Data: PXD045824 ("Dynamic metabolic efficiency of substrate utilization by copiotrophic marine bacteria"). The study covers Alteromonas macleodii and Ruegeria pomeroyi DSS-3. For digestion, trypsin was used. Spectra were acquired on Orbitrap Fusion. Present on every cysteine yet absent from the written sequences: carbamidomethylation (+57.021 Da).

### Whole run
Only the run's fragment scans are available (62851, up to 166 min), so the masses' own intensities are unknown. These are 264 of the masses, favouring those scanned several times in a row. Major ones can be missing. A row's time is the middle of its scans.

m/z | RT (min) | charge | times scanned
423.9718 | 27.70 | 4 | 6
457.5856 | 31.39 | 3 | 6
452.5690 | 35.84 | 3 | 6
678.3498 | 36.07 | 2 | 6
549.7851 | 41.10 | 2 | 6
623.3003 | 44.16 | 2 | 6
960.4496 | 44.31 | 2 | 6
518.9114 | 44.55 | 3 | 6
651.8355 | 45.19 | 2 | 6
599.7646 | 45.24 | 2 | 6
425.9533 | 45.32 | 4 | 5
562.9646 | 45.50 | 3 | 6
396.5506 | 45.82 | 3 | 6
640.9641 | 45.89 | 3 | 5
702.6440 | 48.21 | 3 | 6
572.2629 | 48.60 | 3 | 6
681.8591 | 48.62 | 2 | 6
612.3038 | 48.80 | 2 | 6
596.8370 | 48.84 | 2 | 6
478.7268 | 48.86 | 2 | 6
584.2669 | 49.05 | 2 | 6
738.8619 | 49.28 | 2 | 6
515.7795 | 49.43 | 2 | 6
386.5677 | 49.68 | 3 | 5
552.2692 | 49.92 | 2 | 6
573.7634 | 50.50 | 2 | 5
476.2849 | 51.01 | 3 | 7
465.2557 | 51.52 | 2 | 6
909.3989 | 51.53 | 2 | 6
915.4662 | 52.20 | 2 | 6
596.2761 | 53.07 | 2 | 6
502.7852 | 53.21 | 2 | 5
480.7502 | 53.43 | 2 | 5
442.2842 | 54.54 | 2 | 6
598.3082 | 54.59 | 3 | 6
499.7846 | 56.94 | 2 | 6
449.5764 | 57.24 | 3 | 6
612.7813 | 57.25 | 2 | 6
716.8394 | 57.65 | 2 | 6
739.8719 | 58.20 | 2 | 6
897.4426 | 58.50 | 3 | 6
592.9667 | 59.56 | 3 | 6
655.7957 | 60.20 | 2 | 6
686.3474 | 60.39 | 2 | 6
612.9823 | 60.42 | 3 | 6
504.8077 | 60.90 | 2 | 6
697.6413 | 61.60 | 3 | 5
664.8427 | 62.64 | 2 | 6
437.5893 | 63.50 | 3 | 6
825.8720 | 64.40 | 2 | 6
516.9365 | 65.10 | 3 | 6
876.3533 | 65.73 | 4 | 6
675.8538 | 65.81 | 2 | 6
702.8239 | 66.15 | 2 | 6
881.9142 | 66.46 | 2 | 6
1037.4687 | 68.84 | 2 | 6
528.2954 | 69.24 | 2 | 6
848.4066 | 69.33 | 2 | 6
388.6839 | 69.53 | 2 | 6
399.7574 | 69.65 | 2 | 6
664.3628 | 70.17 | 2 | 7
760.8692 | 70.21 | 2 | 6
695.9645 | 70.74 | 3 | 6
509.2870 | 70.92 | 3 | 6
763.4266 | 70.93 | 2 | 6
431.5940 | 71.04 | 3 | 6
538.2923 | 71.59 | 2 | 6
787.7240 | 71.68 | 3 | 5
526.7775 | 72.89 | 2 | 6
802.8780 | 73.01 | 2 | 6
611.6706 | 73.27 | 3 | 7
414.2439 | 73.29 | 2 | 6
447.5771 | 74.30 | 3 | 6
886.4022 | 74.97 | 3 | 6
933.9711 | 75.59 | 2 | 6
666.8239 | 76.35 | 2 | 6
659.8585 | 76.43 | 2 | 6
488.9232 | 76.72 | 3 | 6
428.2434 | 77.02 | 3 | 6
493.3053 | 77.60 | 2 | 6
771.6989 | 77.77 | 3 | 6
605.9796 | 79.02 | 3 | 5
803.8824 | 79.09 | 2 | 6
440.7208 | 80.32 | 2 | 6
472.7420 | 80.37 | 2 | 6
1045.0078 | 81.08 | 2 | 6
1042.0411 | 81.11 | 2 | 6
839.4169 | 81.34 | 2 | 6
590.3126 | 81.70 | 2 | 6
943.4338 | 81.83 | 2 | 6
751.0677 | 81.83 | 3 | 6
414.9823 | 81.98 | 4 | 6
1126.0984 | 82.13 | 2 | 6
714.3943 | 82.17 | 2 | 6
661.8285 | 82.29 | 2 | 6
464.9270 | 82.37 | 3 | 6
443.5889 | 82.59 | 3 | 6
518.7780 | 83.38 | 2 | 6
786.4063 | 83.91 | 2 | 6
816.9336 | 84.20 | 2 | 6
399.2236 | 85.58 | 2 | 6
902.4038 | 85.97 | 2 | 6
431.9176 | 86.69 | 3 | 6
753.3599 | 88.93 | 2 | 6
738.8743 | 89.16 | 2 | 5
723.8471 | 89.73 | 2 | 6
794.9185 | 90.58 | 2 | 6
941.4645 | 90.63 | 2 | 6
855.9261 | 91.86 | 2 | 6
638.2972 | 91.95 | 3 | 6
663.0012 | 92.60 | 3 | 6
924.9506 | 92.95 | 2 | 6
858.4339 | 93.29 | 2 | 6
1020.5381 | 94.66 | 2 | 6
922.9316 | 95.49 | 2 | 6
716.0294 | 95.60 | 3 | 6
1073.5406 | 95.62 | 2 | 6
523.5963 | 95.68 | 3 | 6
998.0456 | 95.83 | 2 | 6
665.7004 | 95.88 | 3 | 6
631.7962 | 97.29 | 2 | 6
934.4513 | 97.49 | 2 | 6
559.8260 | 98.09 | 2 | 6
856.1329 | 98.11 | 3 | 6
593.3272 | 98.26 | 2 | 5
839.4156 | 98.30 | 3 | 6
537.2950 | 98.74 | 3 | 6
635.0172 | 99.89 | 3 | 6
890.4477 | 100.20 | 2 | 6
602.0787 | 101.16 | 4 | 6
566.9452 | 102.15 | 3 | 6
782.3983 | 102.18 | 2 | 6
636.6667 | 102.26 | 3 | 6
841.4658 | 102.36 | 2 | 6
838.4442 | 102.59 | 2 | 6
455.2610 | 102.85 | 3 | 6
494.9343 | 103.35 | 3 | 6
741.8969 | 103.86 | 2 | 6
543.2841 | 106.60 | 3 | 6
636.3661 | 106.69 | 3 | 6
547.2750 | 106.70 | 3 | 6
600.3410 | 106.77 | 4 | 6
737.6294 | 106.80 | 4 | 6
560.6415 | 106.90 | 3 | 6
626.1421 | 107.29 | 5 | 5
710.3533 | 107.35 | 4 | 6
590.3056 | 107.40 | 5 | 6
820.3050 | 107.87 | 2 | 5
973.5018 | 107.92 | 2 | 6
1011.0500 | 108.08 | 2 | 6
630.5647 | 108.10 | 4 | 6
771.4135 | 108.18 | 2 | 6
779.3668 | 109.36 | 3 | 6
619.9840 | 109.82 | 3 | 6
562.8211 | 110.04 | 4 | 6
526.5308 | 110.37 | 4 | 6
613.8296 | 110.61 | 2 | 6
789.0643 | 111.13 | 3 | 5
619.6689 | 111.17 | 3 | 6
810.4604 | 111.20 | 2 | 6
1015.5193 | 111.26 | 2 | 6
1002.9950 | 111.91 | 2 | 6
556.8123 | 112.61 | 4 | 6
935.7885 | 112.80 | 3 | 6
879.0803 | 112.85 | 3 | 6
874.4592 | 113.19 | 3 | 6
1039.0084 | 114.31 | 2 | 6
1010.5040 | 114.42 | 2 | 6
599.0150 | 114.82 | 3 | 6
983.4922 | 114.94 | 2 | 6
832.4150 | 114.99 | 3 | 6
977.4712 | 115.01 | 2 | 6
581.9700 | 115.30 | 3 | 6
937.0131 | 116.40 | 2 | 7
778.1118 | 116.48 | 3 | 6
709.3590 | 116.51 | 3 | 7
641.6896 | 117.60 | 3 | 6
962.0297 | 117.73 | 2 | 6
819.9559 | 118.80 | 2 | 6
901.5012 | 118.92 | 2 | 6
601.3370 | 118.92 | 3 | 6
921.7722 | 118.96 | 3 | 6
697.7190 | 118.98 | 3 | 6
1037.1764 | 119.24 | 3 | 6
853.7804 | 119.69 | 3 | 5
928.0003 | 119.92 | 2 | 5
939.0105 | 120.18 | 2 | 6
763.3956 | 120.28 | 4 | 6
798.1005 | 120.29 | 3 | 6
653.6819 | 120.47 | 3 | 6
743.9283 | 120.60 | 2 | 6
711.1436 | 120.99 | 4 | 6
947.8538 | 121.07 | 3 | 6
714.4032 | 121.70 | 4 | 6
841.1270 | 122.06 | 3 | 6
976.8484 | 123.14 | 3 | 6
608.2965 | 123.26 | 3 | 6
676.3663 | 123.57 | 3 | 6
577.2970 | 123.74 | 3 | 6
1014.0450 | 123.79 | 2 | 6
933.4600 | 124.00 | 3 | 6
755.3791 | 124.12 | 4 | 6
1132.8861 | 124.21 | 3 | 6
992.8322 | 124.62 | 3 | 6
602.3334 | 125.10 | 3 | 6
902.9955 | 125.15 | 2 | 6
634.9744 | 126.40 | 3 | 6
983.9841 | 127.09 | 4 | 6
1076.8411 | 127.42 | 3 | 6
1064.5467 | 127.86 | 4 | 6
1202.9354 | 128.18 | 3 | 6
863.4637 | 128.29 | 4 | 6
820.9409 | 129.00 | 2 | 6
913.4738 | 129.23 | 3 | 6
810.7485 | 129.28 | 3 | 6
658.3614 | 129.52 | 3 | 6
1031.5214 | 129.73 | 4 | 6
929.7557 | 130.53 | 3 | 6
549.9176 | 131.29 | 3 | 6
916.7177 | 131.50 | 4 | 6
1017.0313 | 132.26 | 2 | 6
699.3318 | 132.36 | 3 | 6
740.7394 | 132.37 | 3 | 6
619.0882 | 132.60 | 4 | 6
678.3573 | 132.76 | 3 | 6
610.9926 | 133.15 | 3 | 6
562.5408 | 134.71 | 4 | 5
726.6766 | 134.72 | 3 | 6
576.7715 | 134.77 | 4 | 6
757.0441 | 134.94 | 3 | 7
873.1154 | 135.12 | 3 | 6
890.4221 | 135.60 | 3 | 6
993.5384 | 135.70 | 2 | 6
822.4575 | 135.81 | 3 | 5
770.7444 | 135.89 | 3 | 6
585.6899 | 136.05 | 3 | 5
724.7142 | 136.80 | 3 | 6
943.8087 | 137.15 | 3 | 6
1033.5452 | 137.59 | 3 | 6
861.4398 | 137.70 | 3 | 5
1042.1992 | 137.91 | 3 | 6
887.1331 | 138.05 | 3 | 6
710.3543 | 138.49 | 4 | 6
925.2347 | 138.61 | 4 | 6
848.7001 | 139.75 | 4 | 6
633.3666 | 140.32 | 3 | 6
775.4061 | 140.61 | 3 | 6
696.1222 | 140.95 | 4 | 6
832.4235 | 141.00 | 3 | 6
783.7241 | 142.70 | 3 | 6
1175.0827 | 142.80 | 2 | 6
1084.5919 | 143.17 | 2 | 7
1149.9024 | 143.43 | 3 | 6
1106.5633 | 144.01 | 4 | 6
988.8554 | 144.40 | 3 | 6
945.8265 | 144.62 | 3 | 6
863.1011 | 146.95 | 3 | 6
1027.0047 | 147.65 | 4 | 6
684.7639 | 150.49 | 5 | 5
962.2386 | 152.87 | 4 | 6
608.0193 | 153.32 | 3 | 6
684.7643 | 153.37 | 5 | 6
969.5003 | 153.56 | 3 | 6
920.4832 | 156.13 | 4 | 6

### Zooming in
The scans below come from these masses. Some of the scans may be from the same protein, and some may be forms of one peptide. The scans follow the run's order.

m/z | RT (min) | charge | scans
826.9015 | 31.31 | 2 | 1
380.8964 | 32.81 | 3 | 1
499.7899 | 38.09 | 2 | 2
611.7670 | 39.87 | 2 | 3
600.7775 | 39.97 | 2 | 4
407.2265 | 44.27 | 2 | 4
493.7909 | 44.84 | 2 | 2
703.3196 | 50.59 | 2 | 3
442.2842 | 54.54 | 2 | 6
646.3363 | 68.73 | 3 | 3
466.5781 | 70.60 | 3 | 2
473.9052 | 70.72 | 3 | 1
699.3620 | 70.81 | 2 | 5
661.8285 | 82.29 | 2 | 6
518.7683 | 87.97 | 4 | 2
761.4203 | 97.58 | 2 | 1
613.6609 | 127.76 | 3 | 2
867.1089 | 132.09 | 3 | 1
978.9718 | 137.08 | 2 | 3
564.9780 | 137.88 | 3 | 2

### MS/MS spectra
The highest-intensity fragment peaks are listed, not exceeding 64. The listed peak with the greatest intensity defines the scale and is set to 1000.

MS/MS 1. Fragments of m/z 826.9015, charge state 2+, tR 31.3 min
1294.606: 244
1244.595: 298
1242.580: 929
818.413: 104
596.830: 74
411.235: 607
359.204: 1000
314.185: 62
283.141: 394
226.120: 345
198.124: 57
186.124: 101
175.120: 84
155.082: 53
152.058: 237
Call: unidentified

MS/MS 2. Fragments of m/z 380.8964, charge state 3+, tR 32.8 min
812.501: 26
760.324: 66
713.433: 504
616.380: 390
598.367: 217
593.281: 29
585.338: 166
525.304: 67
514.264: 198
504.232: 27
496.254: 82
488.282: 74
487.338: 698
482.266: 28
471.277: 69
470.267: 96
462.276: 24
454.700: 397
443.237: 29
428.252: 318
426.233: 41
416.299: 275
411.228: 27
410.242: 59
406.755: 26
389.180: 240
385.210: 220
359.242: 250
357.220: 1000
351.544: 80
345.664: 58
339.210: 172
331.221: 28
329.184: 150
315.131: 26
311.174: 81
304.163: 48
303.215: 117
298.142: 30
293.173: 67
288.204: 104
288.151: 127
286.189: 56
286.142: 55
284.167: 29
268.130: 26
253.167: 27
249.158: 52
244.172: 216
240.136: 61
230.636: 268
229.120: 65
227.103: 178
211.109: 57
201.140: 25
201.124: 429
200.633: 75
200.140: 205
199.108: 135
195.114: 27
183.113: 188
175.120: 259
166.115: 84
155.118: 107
Call: AKEVPEAIRK, probability 99%
Source protein: Small ribosomal subunit protein uS5 (rpsE, Q5LW41)
Annotation:
- 357.220: y6++
- 487.338: y4
- 713.433: y6
- 201.124: internal EV-CO
- 616.380: y5
- 428.252: b4
- 416.299: y3
- 598.367: y5-H2O
- 244.172: y4++
- 200.140: b2
- 183.113: b2-NH3
- 227.103: internal PE
- 329.184: b3
- 199.108: internal PE-CO
- 303.215: y2
- 311.174: b3-H2O
- 471.277: y8++
- 525.304: b5
- 229.120: internal EV
- 410.242: b4-H2O
- 211.109: internal EV-H2O
- 286.189: y2-NH3
- 298.142: internal PEA
- 411.228: b4-NH3
- 406.755: y7++
- 812.501: y7
- 462.276: y8-H2O++

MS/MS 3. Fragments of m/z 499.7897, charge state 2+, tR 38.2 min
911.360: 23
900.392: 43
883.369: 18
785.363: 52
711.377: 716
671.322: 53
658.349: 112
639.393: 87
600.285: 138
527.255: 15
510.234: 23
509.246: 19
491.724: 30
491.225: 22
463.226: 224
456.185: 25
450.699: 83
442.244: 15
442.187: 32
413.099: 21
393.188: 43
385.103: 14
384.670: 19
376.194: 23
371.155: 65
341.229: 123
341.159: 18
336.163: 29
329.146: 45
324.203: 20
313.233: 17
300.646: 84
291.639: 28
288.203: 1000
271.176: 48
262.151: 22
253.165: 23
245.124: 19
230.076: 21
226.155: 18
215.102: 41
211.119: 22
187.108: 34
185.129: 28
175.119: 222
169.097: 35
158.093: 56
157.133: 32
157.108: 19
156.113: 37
Call: LARPASDIR, probability 99%
Source protein: Iron-sulfur cluster assembly transcription factor IscR, putative (SPO2025, Q5LRU9)
Annotation:
- 288.203: y2
- 711.377: b7
- 175.119: y1
- 341.229: b3
- 658.349: y6
- 371.155: internal PASD
- 158.093: y1-NH3
- 271.176: y2-NH3
- 169.097: internal PA
- 157.133: a2
- 185.129: b2
- 324.203: b3-NH3
- 157.108: y1-H2O
- 313.233: a3

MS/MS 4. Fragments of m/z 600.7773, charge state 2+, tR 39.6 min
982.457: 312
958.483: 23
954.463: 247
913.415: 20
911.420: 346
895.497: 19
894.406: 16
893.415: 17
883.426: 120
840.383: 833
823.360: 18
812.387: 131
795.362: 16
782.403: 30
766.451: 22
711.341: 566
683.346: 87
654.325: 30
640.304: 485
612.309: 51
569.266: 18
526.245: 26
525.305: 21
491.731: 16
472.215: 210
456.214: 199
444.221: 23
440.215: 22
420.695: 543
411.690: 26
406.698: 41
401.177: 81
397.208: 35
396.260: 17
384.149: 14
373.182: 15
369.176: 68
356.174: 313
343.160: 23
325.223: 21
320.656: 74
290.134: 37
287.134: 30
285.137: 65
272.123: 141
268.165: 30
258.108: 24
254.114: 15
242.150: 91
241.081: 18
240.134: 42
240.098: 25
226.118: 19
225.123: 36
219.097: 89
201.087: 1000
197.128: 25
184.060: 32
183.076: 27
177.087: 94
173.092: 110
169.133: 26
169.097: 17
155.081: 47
Call: RDEAPAAEAAEA, probability 99%
Source protein: Small ribosomal subunit protein uS5 (rpsE, Q5LW41)
Annotation:
- 201.087: y2-H2O
- 840.383: b8
- 711.341: b7
- 420.695: b8++
- 640.304: b6
- 911.420: b9
- 356.174: b7++
- 982.457: b10
- 954.463: a10
- 472.215: b4
- 456.214: b9++
- 272.123: y3-H2O
- 812.387: a8
- 883.426: a9
- 219.097: y2
- 683.346: a7
- 401.177: b3
- 320.656: b6++
- 369.176: internal EAPA
- 612.309: a6
- 240.134: internal APA
- 290.134: y3
- 411.690: b8-H2O++
- 343.160: y4-H2O
- 444.221: a4
- 440.215: internal PAAEA
- 569.266: b5
- 823.360: b8-NH3
- 169.097: internal AP
- 893.415: b9-H2O
- 491.731: b10++
- 373.182: a3
- 384.149: b3-NH3

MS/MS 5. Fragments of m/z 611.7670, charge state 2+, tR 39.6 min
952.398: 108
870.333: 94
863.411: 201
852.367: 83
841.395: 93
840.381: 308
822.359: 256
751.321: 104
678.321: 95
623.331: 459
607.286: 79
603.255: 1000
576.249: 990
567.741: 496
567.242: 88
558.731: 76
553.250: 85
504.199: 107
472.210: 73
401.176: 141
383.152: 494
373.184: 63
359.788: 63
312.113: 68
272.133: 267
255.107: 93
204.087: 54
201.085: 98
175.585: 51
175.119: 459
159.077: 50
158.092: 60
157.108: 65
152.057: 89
Against scan 4, the neutral mass is about 21.98 Da heavier. The peaks in common include scan 4's b3, b4 and b8. Shifted by that mass: that scan's y3 to 312.113.
Call: RDEAPAAEAAEA, carrying a sodium ion in place of a proton (+21.982 Da) at an undetermined site, probability 90%
Source protein: Small ribosomal subunit protein uS5 (rpsE, Q5LW41)
Annotation:
- 603.255: precursor-NH3++
- 383.152: y4
- 840.381: b8
- 272.133: b2
- 822.359: y9
- 401.176: b3
- 751.321: y8
- 201.085: internal EA
- 255.107: b2-NH3
- 567.242: b11++
- 558.731: b11-NH3++
- 472.210: b4
- 312.113: y3
- 373.184: a3

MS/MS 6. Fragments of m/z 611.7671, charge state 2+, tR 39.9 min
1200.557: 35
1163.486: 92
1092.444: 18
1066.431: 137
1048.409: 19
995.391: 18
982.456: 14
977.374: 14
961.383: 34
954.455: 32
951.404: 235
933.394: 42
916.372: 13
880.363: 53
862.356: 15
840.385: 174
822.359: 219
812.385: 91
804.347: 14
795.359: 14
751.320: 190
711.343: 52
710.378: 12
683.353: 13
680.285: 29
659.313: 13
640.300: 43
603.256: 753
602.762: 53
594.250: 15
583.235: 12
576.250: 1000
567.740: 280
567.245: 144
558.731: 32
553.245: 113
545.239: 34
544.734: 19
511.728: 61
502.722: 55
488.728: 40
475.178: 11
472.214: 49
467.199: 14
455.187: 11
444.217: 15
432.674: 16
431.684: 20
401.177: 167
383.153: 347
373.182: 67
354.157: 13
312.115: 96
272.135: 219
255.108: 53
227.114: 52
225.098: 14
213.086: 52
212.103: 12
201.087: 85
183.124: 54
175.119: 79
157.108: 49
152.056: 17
Same precursor as scan 5 and at about the same time. Recurring here: scan 5's b3, b4, b8, b11++, y3, y4, y8 and y9.
Call: RDEAPAAEAAEA, carrying a sodium ion in place of a proton (+21.982 Da) at an undetermined site, probability 90%
Source protein: Small ribosomal subunit protein uS5 (rpsE, Q5LW41)
Annotation:
- 603.256: precursor-NH3++
- 383.153: y4
- 951.404: y10
- 272.135: b2
- 822.359: y9
- 751.320: y8
- 840.385: b8
- 401.177: b3
- 567.245: b11++
- 1066.431: y11
- 312.115: y3
- 812.385: a8
- 201.087: internal EA
- 373.182: a3
- 255.108: b2-NH3
- 602.762: precursor-H2O++
- 711.343: b7
- 472.214: b4
- 640.300: b6
- 933.394: y10-H2O
- 558.731: b11-NH3++
- 1048.409: y11-H2O
- 444.217: a4
- 804.347: y9-H2O
- 982.456: b10
- 583.235: y6
- 455.187: b4-NH3

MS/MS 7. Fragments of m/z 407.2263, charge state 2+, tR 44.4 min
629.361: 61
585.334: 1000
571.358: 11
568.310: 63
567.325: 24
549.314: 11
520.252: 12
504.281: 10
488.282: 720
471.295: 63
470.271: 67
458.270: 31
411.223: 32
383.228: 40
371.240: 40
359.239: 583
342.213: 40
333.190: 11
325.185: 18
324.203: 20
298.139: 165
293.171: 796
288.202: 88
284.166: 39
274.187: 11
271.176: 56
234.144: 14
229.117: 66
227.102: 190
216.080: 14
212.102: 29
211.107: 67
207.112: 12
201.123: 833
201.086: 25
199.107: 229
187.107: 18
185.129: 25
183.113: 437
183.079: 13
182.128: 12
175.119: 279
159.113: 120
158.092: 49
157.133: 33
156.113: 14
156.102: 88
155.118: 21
Call: EVPEAIR, probability 99%
Source protein: Small ribosomal subunit protein uS5 (rpsE, Q5LW41)
Annotation:
- 585.334: y5
- 201.123: a2
- 293.171: y5++
- 488.282: y4
- 359.239: y3
- 175.119: y1
- 199.107: internal PE-CO
- 227.102: internal PE
- 298.139: internal PEA
- 288.202: y2
- 470.271: y4-H2O
- 211.107: b2-H2O
- 229.117: b2
- 568.310: y5-NH3
- 271.176: y2-NH3
- 158.092: y1-NH3
- 342.213: y3-NH3
- 284.166: y5-H2O++
- 157.133: internal AI-CO
- 411.223: internal PEAI
- 201.086: internal EA
- 185.129: internal AI
- 567.325: y5-H2O

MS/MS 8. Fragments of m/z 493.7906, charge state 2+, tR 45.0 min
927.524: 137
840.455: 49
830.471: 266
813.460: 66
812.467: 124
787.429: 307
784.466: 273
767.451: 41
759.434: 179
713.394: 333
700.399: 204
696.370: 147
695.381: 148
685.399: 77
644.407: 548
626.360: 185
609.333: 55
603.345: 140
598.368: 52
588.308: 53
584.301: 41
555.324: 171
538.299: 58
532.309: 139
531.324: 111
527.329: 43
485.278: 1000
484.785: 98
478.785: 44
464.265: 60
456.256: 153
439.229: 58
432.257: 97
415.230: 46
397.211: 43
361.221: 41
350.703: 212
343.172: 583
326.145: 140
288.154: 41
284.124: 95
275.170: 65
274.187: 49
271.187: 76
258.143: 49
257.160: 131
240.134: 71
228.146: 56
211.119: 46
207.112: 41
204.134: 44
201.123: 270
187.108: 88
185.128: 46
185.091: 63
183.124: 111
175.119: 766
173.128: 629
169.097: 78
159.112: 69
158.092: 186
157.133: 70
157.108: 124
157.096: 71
Call: RADLVASVR, probability 99%
Source protein: Iron-sulfur cluster assembly transcription factor IscR, putative (SPO2025, Q5LRU9)
Annotation:
- 485.278: precursor-NH3++
- 175.119: y1
- 343.172: b3
- 644.407: y6
- 713.394: b7
- 784.466: a8
- 830.471: y8
- 158.092: y1-NH3
- 626.360: b6
- 759.434: y7
- 555.324: b5
- 456.256: b4
- 695.381: b7-H2O
- 696.370: b7-NH3
- 326.145: b3-NH3
- 257.160: y2-NH3
- 812.467: b8
- 157.108: y1-H2O
- 531.324: y5
- 484.785: precursor-H2O++
- 432.257: y4
- 187.108: internal SV
- 169.097: internal SV-H2O
- 685.399: a7
- 240.134: internal VAS-H2O
- 159.112: internal SV-CO
- 538.299: b5-NH3
- 439.229: b4-NH3
- 228.146: b2
- 609.333: b6-NH3
- 598.368: a6
- 258.143: internal VAS
- 274.187: y2
- 415.230: y4-NH3
- 211.119: b2-NH3
- 527.329: a5
- 361.221: y3

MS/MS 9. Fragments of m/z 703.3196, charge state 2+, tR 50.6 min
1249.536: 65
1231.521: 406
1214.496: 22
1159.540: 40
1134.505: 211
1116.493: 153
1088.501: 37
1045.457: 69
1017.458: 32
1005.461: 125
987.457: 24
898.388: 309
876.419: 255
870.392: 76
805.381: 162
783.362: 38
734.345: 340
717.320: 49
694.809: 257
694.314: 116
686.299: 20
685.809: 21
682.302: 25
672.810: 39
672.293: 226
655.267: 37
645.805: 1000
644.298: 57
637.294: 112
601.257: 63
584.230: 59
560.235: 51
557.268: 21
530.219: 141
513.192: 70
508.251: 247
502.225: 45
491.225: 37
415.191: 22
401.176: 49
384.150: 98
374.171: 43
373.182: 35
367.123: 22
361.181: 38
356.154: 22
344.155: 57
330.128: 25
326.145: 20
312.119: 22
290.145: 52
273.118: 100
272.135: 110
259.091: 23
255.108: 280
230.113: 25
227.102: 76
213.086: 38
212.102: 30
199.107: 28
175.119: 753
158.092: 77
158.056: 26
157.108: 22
Call: DREEAAPEFADR, probability 99%
Source protein: Small ribosomal subunit protein uS5 (rpsE, Q5LW41)
Annotation:
- 645.805: y11++
- 175.119: y1
- 1231.521: b11
- 734.345: y6
- 898.388: b8
- 255.108: b2-NH3
- 694.809: precursor-NH3++
- 876.419: y8
- 508.251: y4
- 672.293: b6
- 1134.505: y10
- 805.381: y7
- 1116.493: b10
- 530.219: b4
- 1005.461: y9
- 694.314: precursor-H2O++
- 637.294: y5
- 272.135: b2
- 273.118: y2-NH3
- 384.150: b3-NH3
- 158.092: y1-NH3
- 227.102: internal PE
- 870.392: a8
- 513.192: b4-NH3
- 1045.457: b9
- 601.257: b5
- 584.230: b5-NH3
- 344.155: y3-NH3
- 644.298: a6
- 290.145: y2
- 560.235: internal PEFAD
- 717.320: y6-NH3
- 401.176: b3
- 502.225: a4
- 374.171: internal PEF
- 361.181: y3
- 491.225: y4-NH3
- 1088.501: a10
- 655.267: b6-NH3
- 373.182: a3
- 1017.458: a9
- 199.107: internal PE-CO
- 330.128: internal EEA
- 987.457: y9-H2O
- 259.091: internal EE
- 312.119: internal EEA-H2O
- 1214.496: b11-NH3
- 157.108: y1-H2O
- 415.191: internal REE

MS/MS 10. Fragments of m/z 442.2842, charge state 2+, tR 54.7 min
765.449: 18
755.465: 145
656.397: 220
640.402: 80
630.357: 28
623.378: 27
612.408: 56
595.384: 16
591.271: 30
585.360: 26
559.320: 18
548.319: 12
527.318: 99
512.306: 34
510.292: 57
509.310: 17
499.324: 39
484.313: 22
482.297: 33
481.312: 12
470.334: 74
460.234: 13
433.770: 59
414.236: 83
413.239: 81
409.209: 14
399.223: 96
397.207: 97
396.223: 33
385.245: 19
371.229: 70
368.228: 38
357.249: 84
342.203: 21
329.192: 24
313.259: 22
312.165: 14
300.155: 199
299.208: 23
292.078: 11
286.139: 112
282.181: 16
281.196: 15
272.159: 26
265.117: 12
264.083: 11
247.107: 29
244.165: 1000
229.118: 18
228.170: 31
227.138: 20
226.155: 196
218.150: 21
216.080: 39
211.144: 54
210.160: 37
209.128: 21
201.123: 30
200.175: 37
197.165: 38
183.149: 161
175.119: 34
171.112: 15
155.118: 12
Call: KVADILPK, probability 99%
Source protein: Small ribosomal subunit protein uS5 (rpsE, Q5LW41)
Annotation:
- 244.165: y2
- 656.397: y6
- 300.155: internal ADI
- 226.155: y2-H2O
- 755.465: y7
- 286.139: internal VAD
- 527.318: b5
- 397.207: b4-NH3
- 399.223: internal VADI
- 357.249: y3
- 414.236: b4
- 413.239: internal ADIL
- 640.402: b6
- 470.334: y4
- 433.770: precursor-NH3++
- 510.292: b5-NH3
- 612.408: a6
- 211.144: b2-NH3
- 499.324: a5
- 200.175: a2
- 210.160: b2-H2O
- 396.223: b4-H2O
- 228.170: b2
- 201.123: internal DI-CO
- 623.378: b6-NH3
- 585.360: y5
- 299.208: b3
- 342.203: internal DIL
- 227.138: y2-NH3
- 229.118: internal DI
- 509.310: b5-H2O
- 282.181: b3-NH3
- 281.196: b3-H2O
- 171.112: internal VA

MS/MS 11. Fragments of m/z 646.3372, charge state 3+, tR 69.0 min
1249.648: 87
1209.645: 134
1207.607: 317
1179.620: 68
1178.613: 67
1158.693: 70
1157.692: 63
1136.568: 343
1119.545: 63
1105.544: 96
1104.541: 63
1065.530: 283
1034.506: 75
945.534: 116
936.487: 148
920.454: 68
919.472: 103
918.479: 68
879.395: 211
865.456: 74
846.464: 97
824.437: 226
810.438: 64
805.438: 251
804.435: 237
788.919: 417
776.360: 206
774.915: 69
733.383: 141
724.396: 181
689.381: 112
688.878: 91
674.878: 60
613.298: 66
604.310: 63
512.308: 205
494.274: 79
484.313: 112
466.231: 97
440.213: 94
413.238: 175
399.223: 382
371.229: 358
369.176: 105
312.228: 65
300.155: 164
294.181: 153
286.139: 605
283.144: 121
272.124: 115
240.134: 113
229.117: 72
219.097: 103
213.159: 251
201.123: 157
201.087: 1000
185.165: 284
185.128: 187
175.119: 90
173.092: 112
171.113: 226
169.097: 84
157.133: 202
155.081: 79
Against scan 4, this peptide measures about 736.45 Da heavier. Shared peaks include that scan's y2. Moved by the same mass, divided by the ion's charge: scan 4's b6++ to 688.878 (b13++ here), b7++ to 724.396 (b14++ here), b8++ to 788.919 (b15++ here), b9++ to 824.437 (b16++ here).
Call: VADILPKRDEAPAAEAAEA, probability 99%
Source protein: Small ribosomal subunit protein uS5 (rpsE, Q5LW41)
Annotation:
- 201.087: y2-H2O
- 286.139: b3
- 788.919: b15++
- 399.223: b4
- 371.229: a4
- 171.113: b2
- 824.437: b16++
- 512.308: b5
- 724.396: b14++
- 413.238: internal ADIL
- 300.155: internal ADI
- 272.124: y3-H2O
- 240.134: internal APA
- 689.381: b13++ iso1
- 484.313: a5
- 369.176: internal EAPA
- 219.097: y2
- 919.472: y18++
- 440.213: internal PAAEA
- 688.878: b13++

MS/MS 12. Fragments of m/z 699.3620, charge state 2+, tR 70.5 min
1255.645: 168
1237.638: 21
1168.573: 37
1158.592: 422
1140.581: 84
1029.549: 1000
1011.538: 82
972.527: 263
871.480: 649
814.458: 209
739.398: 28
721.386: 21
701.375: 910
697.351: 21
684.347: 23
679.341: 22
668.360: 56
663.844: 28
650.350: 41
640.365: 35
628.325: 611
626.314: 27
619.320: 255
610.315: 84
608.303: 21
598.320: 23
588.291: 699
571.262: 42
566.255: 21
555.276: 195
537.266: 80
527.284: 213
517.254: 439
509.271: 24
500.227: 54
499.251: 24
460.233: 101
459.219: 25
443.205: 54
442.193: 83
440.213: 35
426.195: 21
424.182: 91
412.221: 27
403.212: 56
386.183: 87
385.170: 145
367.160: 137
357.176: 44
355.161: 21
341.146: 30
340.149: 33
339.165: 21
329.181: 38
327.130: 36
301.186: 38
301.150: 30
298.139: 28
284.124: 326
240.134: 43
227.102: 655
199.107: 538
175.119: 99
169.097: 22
Call: AAPEGTGIIAGGPMR, probability 99%
Source protein: Small ribosomal subunit protein uS5 (rpsE, Q5LW41)
Annotation:
- 1029.549: y11
- 701.375: y7
- 588.291: y6
- 227.102: internal PE
- 871.480: y9
- 628.325: y13++
- 199.107: internal PE-CO
- 517.254: y5
- 1158.592: y12
- 284.124: internal PEG
- 972.527: y10
- 619.320: y13-H2O++
- 814.458: y8
- 555.276: internal PEGTGI
- 1255.645: y13
- 385.170: internal PEGT
- 460.233: y4
- 175.119: y1
- 386.183: y3-NH3
- 1140.581: y12-H2O
- 442.193: internal PEGTG
- 1011.538: y11-H2O
- 403.212: y3
- 443.205: y4-NH3
- 500.227: y5-NH3
- 240.134: b3
- 571.262: y6-NH3
- 329.181: internal GTGI
- 298.139: internal APE
- 663.844: y14++
- 684.347: y7-NH3
- 169.097: internal AP
- 679.341: b8-H2O
- 355.161: internal APEG
- 566.255: b7-H2O
- 697.351: b8
- 426.195: b5
- 1237.638: y13-H2O

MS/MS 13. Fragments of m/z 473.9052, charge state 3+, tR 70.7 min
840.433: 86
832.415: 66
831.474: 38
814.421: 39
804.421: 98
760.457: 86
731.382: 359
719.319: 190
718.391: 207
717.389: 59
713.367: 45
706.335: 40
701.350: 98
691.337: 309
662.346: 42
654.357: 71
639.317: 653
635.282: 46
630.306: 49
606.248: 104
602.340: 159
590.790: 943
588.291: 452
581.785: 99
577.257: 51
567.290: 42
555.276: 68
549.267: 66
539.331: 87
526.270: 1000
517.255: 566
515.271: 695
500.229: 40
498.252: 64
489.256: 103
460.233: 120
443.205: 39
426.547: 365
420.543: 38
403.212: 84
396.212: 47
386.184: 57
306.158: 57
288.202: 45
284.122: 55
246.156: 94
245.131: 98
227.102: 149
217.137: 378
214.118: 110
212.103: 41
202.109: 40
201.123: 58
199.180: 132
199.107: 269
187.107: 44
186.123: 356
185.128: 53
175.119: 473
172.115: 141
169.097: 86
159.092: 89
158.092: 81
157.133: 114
Relative to scan 12, this peptide measures about 21.98 Da heavier. Shared peaks include that scan's y1, y3, y4, y5 and y6. Moved by the same mass, divided by the ion's charge: that scan's y13++ to 639.317.
Call: AAPEGTGIIAGGPMR with a sodium ion in place of a proton (+21.982 Da) (unlocalised), probability 90%
Source protein: Small ribosomal subunit protein uS5 (rpsE, Q5LW41)
Annotation:
- 590.790: y12++
- 639.317: y13++
- 517.255: y5
- 175.119: y1
- 588.291: y6
- 426.547: y13+++
- 460.233: y4
- 157.133: internal IA-CO
- 606.248: b7
- 581.785: y12-H2O++
- 804.421: a9
- 169.097: internal AP
- 403.212: y3
- 158.092: y1-NH3
- 832.415: b9
- 386.184: y3-NH3
- 306.158: y2
- 185.128: internal IA
- 577.257: internal PE[Cation:Na]GTGI
- 630.306: y13-H2O++
- 212.103: internal GGP
- 202.109: y3++
- 500.229: y5-NH3
- 443.205: y4-NH3

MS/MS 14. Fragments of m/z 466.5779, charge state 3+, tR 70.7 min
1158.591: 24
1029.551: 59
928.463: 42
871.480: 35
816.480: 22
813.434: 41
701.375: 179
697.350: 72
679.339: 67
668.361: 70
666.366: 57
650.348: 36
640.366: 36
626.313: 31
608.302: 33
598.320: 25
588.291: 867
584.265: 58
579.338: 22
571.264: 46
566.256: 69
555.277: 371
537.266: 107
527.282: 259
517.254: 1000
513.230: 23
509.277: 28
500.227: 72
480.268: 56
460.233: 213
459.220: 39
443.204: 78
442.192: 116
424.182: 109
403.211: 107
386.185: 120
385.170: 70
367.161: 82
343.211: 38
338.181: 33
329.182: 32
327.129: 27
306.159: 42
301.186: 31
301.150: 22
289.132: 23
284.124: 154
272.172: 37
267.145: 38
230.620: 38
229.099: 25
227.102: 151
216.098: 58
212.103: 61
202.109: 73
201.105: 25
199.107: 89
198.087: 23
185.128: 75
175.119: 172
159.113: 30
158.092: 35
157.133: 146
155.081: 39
The same neutral mass as scan 12, in a different charge state and at about the same time. The peaks in common include scan 12's y3, y4, y5, y6, y7, y9, y11 and y12.
Call: AAPEGTGIIAGGPMR, probability 99%
Source protein: Small ribosomal subunit protein uS5 (rpsE, Q5LW41)
Annotation:
- 517.254: y5
- 588.291: y6
- 555.277: internal PEGTGI
- 460.233: y4
- 701.375: y7
- 175.119: y1
- 284.124: internal PEG
- 227.102: internal PE
- 157.133: internal IA-CO
- 386.185: y3-NH3
- 442.192: internal PEGTG
- 403.211: y3
- 199.107: internal PE-CO
- 443.204: y4-NH3
- 185.128: internal IA
- 202.109: y3++
- 697.350: b8
- 500.227: y5-NH3
- 385.170: internal PEGT
- 566.256: b7-H2O
- 679.339: b8-H2O
- 212.103: internal GGP
- 1029.551: y11
- 584.265: b7
- 216.098: internal GTG
- 571.264: y6-NH3
- 306.159: y2
- 155.081: internal GP
- 230.620: y4++
- 158.092: y1-NH3
- 871.480: y9
- 329.182: internal GTGI
- 201.105: internal PM-CO
- 229.099: internal PM
- 1158.591: y12
- 289.132: y2-NH3
- 198.087: internal GTG-H2O

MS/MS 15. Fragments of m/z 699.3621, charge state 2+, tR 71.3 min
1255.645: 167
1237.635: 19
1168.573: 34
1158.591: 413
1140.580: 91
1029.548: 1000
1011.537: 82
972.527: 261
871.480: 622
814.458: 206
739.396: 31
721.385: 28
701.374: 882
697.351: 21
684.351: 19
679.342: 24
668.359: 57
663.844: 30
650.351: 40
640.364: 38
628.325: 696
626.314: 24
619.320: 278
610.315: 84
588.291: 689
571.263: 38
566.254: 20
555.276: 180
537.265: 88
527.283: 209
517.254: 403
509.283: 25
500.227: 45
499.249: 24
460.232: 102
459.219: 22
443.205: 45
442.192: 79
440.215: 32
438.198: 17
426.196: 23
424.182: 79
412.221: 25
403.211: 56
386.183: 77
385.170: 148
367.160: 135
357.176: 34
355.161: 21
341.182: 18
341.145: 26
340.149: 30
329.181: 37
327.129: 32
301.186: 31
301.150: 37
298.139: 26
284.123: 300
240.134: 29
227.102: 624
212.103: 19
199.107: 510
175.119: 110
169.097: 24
Same precursor as scan 12. Shared peaks include scan 12's y8, y9, y10, y11, y12, y13, y13++ and y14++.
Call: AAPEGTGIIAGGPMR, probability 99%
Source protein: Small ribosomal subunit protein uS5 (rpsE, Q5LW41)
Annotation:
- 1029.548: y11
- 701.374: y7
- 628.325: y13++
- 588.291: y6
- 227.102: internal PE
- 871.480: y9
- 199.107: internal PE-CO
- 1158.591: y12
- 517.254: y5
- 284.123: internal PEG
- 619.320: y13-H2O++
- 972.527: y10
- 814.458: y8
- 555.276: internal PEGTGI
- 1255.645: y13
- 385.170: internal PEGT
- 175.119: y1
- 460.232: y4
- 1140.580: y12-H2O
- 1011.537: y11-H2O
- 442.192: internal PEGTG
- 386.183: y3-NH3
- 403.211: y3
- 500.227: y5-NH3
- 443.205: y4-NH3
- 571.263: y6-NH3
- 329.181: internal GTGI
- 663.844: y14++
- 240.134: b3
- 298.139: internal APE
- 169.097: internal AP
- 679.342: b8-H2O
- 426.196: b5
- 697.351: b8
- 355.161: internal APEG
- 566.254: b7-H2O
- 1237.635: y13-H2O
- 212.103: internal GGP
- 684.351: y7-NH3

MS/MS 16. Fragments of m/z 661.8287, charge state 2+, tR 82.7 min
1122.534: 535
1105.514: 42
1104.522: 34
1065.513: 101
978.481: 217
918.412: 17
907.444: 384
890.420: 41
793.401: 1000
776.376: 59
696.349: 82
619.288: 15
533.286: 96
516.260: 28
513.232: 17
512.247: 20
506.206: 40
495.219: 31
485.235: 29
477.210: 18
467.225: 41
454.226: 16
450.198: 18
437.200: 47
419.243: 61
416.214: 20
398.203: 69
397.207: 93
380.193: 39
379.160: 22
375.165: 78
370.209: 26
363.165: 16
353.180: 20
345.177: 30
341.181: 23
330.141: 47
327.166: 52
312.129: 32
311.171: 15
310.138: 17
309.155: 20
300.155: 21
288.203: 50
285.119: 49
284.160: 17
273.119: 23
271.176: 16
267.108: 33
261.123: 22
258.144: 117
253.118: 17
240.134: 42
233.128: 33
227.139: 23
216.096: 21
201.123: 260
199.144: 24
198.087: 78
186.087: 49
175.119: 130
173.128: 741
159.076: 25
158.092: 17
Call: SLGSANPYNMIR, probability 99%
Source protein: Small ribosomal subunit protein uS5 (rpsE, Q5LW41)
Annotation:
- 793.401: y6
- 173.128: a2
- 1122.534: y10
- 907.444: y7
- 201.123: b2
- 978.481: y8
- 175.119: y1
- 258.144: b3
- 1065.513: y9
- 533.286: y4
- 397.207: y6++
- 696.349: y5
- 375.165: internal NPY
- 198.087: internal GSA-H2O
- 398.203: b5-H2O
- 419.243: y3
- 776.376: y6-NH3
- 327.166: b4-H2O
- 288.203: y2
- 186.087: internal AN
- 330.141: internal GSAN
- 240.134: b3-H2O
- 1105.514: y10-NH3
- 890.420: y7-NH3
- 506.206: internal PYNM
- 1104.522: y10-H2O
- 233.128: internal PY-CO
- 345.177: b4
- 516.260: y4-NH3
- 159.076: internal SA
- 273.119: internal SAN
- 261.123: internal PY
- 216.096: internal GSA
- 512.247: b6-H2O
- 416.214: b5
- 513.232: b6-NH3
- 158.092: y1-NH3
- 271.176: y2-NH3
- 454.226: y7++
- 619.288: internal PYNMI

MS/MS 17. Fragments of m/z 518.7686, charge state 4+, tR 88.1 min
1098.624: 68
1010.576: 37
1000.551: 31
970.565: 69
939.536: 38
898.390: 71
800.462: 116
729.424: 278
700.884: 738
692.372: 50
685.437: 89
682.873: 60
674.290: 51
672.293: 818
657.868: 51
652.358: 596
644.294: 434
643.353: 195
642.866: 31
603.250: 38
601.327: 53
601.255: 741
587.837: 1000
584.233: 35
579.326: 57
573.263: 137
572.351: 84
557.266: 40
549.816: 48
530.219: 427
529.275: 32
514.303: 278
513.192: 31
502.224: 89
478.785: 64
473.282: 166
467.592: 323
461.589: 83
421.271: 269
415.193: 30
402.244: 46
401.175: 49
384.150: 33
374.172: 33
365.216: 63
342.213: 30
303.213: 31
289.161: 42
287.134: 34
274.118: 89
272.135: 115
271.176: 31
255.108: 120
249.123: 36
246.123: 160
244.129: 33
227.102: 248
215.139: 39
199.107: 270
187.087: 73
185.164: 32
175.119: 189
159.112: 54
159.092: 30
Against scan 9, the neutral mass is about 666.42 Da heavier. The peaks in common include scan 9's b2, b3, b4, b5, b6, b8 and y1.
Call: DREEAAPEFADRLVAINR, probability 99%
Source protein: Small ribosomal subunit protein uS5 (rpsE, Q5LW41)
Annotation:
- 587.837: y10++
- 672.293: b6
- 601.255: b5
- 700.884: y12++
- 652.358: y11++
- 644.294: a6
- 530.219: b4
- 467.592: y12+++
- 514.303: y9++
- 199.107: internal PE-CO
- 421.271: y7++
- 227.102: internal PE
- 643.353: y11-H2O++
- 175.119: y1
- 473.282: y4
- 573.263: a5
- 255.108: b2-NH3
- 272.135: b2
- 502.224: a4
- 685.437: y6
- 572.351: y5
- 898.390: b8
- 478.785: y8++
- 579.326: y10-NH3++
- 692.372: y12-NH3++
- 401.175: b3
- 402.244: y3
- 289.161: y2
- 939.536: y8-NH3
- 1010.576: y9-NH3
- 584.233: b5-NH3
- 374.172: internal PEF
- 384.150: b3-NH3
- 513.192: b4-NH3
- 415.193: internal REE

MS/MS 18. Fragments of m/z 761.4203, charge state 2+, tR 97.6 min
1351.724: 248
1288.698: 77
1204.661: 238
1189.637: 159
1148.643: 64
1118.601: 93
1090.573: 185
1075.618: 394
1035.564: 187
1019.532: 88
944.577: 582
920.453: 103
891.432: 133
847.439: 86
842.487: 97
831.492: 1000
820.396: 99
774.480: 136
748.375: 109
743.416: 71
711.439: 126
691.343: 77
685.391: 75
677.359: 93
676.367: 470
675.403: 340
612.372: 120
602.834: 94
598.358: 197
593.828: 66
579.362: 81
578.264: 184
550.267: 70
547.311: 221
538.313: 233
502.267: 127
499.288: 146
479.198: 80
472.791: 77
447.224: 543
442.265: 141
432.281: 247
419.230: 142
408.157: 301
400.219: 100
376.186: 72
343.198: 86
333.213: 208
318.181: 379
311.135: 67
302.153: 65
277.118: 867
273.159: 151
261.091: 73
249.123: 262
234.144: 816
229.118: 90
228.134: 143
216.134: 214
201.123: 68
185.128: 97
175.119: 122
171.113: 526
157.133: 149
Call: AVFEMLGVKDVVSK, probability 99%
Source protein: Small ribosomal subunit protein uS5 (rpsE, Q5LW41)
Annotation:
- 831.492: y8
- 277.118: internal FE
- 234.144: y2
- 944.577: y9
- 447.224: b4
- 171.113: b2
- 676.367: y12++
- 1075.618: y10
- 318.181: b3
- 675.403: y6
- 408.157: internal FEM
- 249.123: internal FE-CO
- 1351.724: y12
- 432.281: y4
- 1204.661: y11
- 538.313: y10++
- 547.311: y5
- 216.134: y2-H2O
- 333.213: y3
- 578.264: b5
- 1189.637: b11
- 419.230: a4
- 442.265: internal VKDV
- 748.375: b7
- 400.219: internal GVKD
- 602.834: y11++
- 343.198: internal VKD
- 847.439: b8
- 472.791: y9++
- 1288.698: b12
- 691.343: b6
- 261.091: internal EM
- 376.186: internal VFE
- 550.267: a5
- 593.828: y11-H2O++
- 302.153: internal MLG

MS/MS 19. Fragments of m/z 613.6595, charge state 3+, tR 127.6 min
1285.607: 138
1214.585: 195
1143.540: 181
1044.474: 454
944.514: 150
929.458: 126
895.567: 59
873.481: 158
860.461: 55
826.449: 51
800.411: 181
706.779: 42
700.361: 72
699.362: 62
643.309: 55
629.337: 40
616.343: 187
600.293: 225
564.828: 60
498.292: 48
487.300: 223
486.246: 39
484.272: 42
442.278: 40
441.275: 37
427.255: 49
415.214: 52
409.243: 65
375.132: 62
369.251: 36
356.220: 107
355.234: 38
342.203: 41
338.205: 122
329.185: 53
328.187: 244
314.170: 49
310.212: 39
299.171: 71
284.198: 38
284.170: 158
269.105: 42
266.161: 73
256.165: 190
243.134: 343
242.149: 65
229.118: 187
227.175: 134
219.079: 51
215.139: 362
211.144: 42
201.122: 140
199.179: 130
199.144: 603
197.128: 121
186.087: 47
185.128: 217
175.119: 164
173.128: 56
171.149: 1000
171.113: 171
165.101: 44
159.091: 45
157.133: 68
Call: VVEILAAVDETVNAMHK, probability 99%
Source protein: Iron-sulfur cluster assembly transcription factor IscR, putative (SPO2025, Q5LRU9)
Annotation:
- 171.149: a2
- 199.144: b2
- 1044.474: y9
- 215.139: internal EI-CO
- 243.134: internal EI
- 328.187: b3
- 600.293: y5
- 185.128: internal LA
- 1214.585: y11
- 256.165: internal LAA
- 229.118: internal VE
- 1143.540: y10
- 800.411: y7
- 171.113: internal AV
- 284.170: y2
- 201.122: internal TV
- 1285.607: y12
- 227.175: internal IL
- 199.179: internal IL-CO
- 929.458: y8
- 338.205: internal EIL-H2O
- 356.220: internal EIL
- 266.161: y2-H2O
- 157.133: internal LA-CO
- 242.149: internal AAV
- 699.362: y6
- 173.128: internal TV-CO
- 643.309: y12++
- 415.214: y3
- 427.255: internal EILA
- 186.087: internal NA
- 269.105: internal MH
- 342.203: internal VEI
- 486.246: y4
- 355.234: internal LAAV
- 441.275: b4
- 369.251: internal ILAA

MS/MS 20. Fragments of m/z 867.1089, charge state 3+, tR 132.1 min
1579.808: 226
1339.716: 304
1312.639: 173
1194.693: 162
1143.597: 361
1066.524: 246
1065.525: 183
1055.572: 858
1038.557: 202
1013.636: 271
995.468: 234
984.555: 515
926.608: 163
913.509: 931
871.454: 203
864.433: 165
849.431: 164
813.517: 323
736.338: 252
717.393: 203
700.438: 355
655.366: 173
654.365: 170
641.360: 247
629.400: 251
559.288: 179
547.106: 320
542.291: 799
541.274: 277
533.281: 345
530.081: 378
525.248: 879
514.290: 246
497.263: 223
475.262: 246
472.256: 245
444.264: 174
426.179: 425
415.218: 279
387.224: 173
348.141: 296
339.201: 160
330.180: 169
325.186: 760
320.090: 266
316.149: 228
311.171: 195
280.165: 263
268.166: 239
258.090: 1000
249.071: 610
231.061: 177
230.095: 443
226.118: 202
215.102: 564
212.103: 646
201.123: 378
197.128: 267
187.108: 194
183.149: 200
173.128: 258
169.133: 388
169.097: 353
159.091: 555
Call: LSDVVKNDLAPCPAVPNLFSIVDD via the M+1 peak, probability 85% or none of these, probability 15%
Source protein: Iron-sulfur cluster assembly transcription factor IscR, putative (SPO2025, Q5LRU9)
Annotation:
- 525.248: internal PCPAV
- 1055.572: b10
- 325.186: internal PNL
- 249.071: y2
- 984.555: b9
- 426.179: internal APCP
- 201.123: b2
- 348.141: y3
- 415.218: b4
- 173.128: a2
- 514.290: b5
- 472.256: internal PNLF
- 268.166: internal PAV
- 316.149: b3
- 1579.808: b15
- 871.454: b8
- 1038.557: b10-NH3
- 311.171: internal VPN
- 559.288: internal PNLFS
- 231.061: y2-H2O
- 387.224: a4
- 1312.639: b12

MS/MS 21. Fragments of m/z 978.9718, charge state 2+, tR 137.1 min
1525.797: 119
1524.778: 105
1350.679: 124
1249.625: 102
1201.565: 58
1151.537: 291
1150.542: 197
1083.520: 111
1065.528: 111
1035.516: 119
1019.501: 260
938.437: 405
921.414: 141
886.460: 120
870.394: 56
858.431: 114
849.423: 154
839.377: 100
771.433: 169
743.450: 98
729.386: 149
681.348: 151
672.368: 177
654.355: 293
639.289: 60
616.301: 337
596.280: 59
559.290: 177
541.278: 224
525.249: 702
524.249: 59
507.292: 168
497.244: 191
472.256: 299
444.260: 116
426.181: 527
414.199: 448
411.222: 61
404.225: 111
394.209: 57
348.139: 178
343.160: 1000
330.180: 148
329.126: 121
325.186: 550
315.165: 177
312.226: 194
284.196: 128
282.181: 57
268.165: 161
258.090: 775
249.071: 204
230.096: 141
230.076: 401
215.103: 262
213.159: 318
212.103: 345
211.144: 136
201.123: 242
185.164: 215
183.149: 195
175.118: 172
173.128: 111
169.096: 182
Call: NDLAPCPAVPNLFSIVDD, probability 90%
Source protein: Iron-sulfur cluster assembly transcription factor IscR, putative (SPO2025, Q5LRU9)
Annotation:
- 343.160: b3
- 525.249: internal PCPAV
- 325.186: internal PNL
- 426.181: internal APCP
- 414.199: b4
- 938.437: b9
- 230.076: b2
- 472.256: internal PNLF
- 1019.501: y9
- 249.071: y2
- 348.139: y3
- 315.165: a3
- 559.290: internal PNLFS
- 672.368: internal PNLFSI
- 268.165: internal PAV
- 921.414: b9-NH3
- 329.126: internal APC
- 839.377: b8
- 282.181: internal LAP

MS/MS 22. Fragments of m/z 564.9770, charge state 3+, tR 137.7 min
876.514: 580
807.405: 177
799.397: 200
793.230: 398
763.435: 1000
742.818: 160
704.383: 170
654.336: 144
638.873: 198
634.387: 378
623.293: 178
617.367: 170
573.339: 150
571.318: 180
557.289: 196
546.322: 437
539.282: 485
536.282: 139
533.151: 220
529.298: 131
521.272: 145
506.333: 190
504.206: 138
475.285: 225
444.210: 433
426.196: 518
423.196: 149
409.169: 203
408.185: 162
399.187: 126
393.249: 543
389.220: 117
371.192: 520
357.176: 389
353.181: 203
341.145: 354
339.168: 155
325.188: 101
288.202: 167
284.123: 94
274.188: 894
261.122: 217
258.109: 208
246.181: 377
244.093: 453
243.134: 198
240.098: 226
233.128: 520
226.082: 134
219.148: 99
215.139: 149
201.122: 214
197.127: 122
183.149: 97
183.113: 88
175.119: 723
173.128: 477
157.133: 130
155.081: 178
Call: QDISLPYLEQLFVK, probability 99%
Source protein: Iron-sulfur cluster assembly transcription factor IscR, putative (SPO2025, Q5LRU9)
Annotation:
- 763.435: y6
- 876.514: y7
- 393.249: y3
- 233.128: internal PY-CO
- 371.192: internal LEQ
- 426.196: b4-H2O
- 539.282: b5-H2O
- 173.128: internal IS-CO
- 244.093: b2
- 444.210: b4
- 357.176: b3
- 634.387: y5
- 246.181: y2
- 240.098: internal EQ-H2O
- 261.122: internal PY
- 201.122: internal IS
- 258.109: internal EQ
- 353.181: internal LEQ-H2O
- 799.397: b7-H2O
- 243.134: internal LE
- 557.289: b5
- 506.333: y4
- 617.367: y5-NH3
- 339.168: b3-H2O
- 215.139: internal LE-CO
- 654.336: b6
- 226.082: b2-H2O
- 529.298: a5
- 197.127: y3++
- 389.220: internal QLF
- 183.113: internal IS-H2O

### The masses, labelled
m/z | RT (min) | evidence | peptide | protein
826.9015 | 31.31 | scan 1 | unlabelled | -
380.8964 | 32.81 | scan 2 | AKEVPEAIRK | rpsE
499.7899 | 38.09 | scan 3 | LARPASDIR | Iron-sulfur cluster assembly transcription factor IscR, putative (Q5LRU9)
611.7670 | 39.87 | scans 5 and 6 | RDEAPAAEAAEA, carrying a sodium ion in place of a proton (+21.982 Da) at an undetermined site | rpsE
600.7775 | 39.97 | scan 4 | RDEAPAAEAAEA | rpsE
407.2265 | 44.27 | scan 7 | EVPEAIR | rpsE
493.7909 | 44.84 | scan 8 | RADLVASVR | Iron-sulfur cluster assembly transcription factor IscR, putative (Q5LRU9)
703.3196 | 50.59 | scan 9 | DREEAAPEFADR | rpsE
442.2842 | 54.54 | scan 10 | KVADILPK | rpsE
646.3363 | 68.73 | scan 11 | VADILPKRDEAPAAEAAEA | rpsE
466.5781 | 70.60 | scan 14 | AAPEGTGIIAGGPMR | rpsE
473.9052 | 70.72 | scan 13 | AAPEGTGIIAGGPMR with a sodium ion in place of a proton (+21.982 Da); the site is not settled | rpsE
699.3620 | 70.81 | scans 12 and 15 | AAPEGTGIIAGGPMR | rpsE
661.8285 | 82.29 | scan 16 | SLGSANPYNMIR | rpsE
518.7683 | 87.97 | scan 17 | DREEAAPEFADRLVAINR | rpsE
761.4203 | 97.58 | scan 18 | AVFEMLGVKDVVSK | rpsE
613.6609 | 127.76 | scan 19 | VVEILAAVDETVNAMHK | Iron-sulfur cluster assembly transcription factor IscR, putative (Q5LRU9)
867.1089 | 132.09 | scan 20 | LSDVVKNDLAPCPAVPNLFSIVDD via the M+1 peak | Iron-sulfur cluster assembly transcription factor IscR, putative (Q5LRU9)
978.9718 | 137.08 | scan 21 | NDLAPCPAVPNLFSIVDD | Iron-sulfur cluster assembly transcription factor IscR, putative (Q5LRU9)
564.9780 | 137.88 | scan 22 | QDISLPYLEQLFVK | Iron-sulfur cluster assembly transcription factor IscR, putative (Q5LRU9)

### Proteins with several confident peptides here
- Scans 2, 4, 5, 6, 7, 9, 10, 11, 12, 13, 14, 15, 16, 17 and 18: 10 peptides of Small ribosomal subunit protein uS5 (rpsE, Q5LW41). These scans cover residues 13-30, 63-72, 109-149 and 171-190 of its 190 residues.
- Scans 3, 8, 19, 20, 21 and 22: 6 peptides of Iron-sulfur cluster assembly transcription factor IscR, putative (SPO2025, Q5LRU9). These scans cover residues 35-48, 51-59, 67-92 and 129-152 of its 152 residues.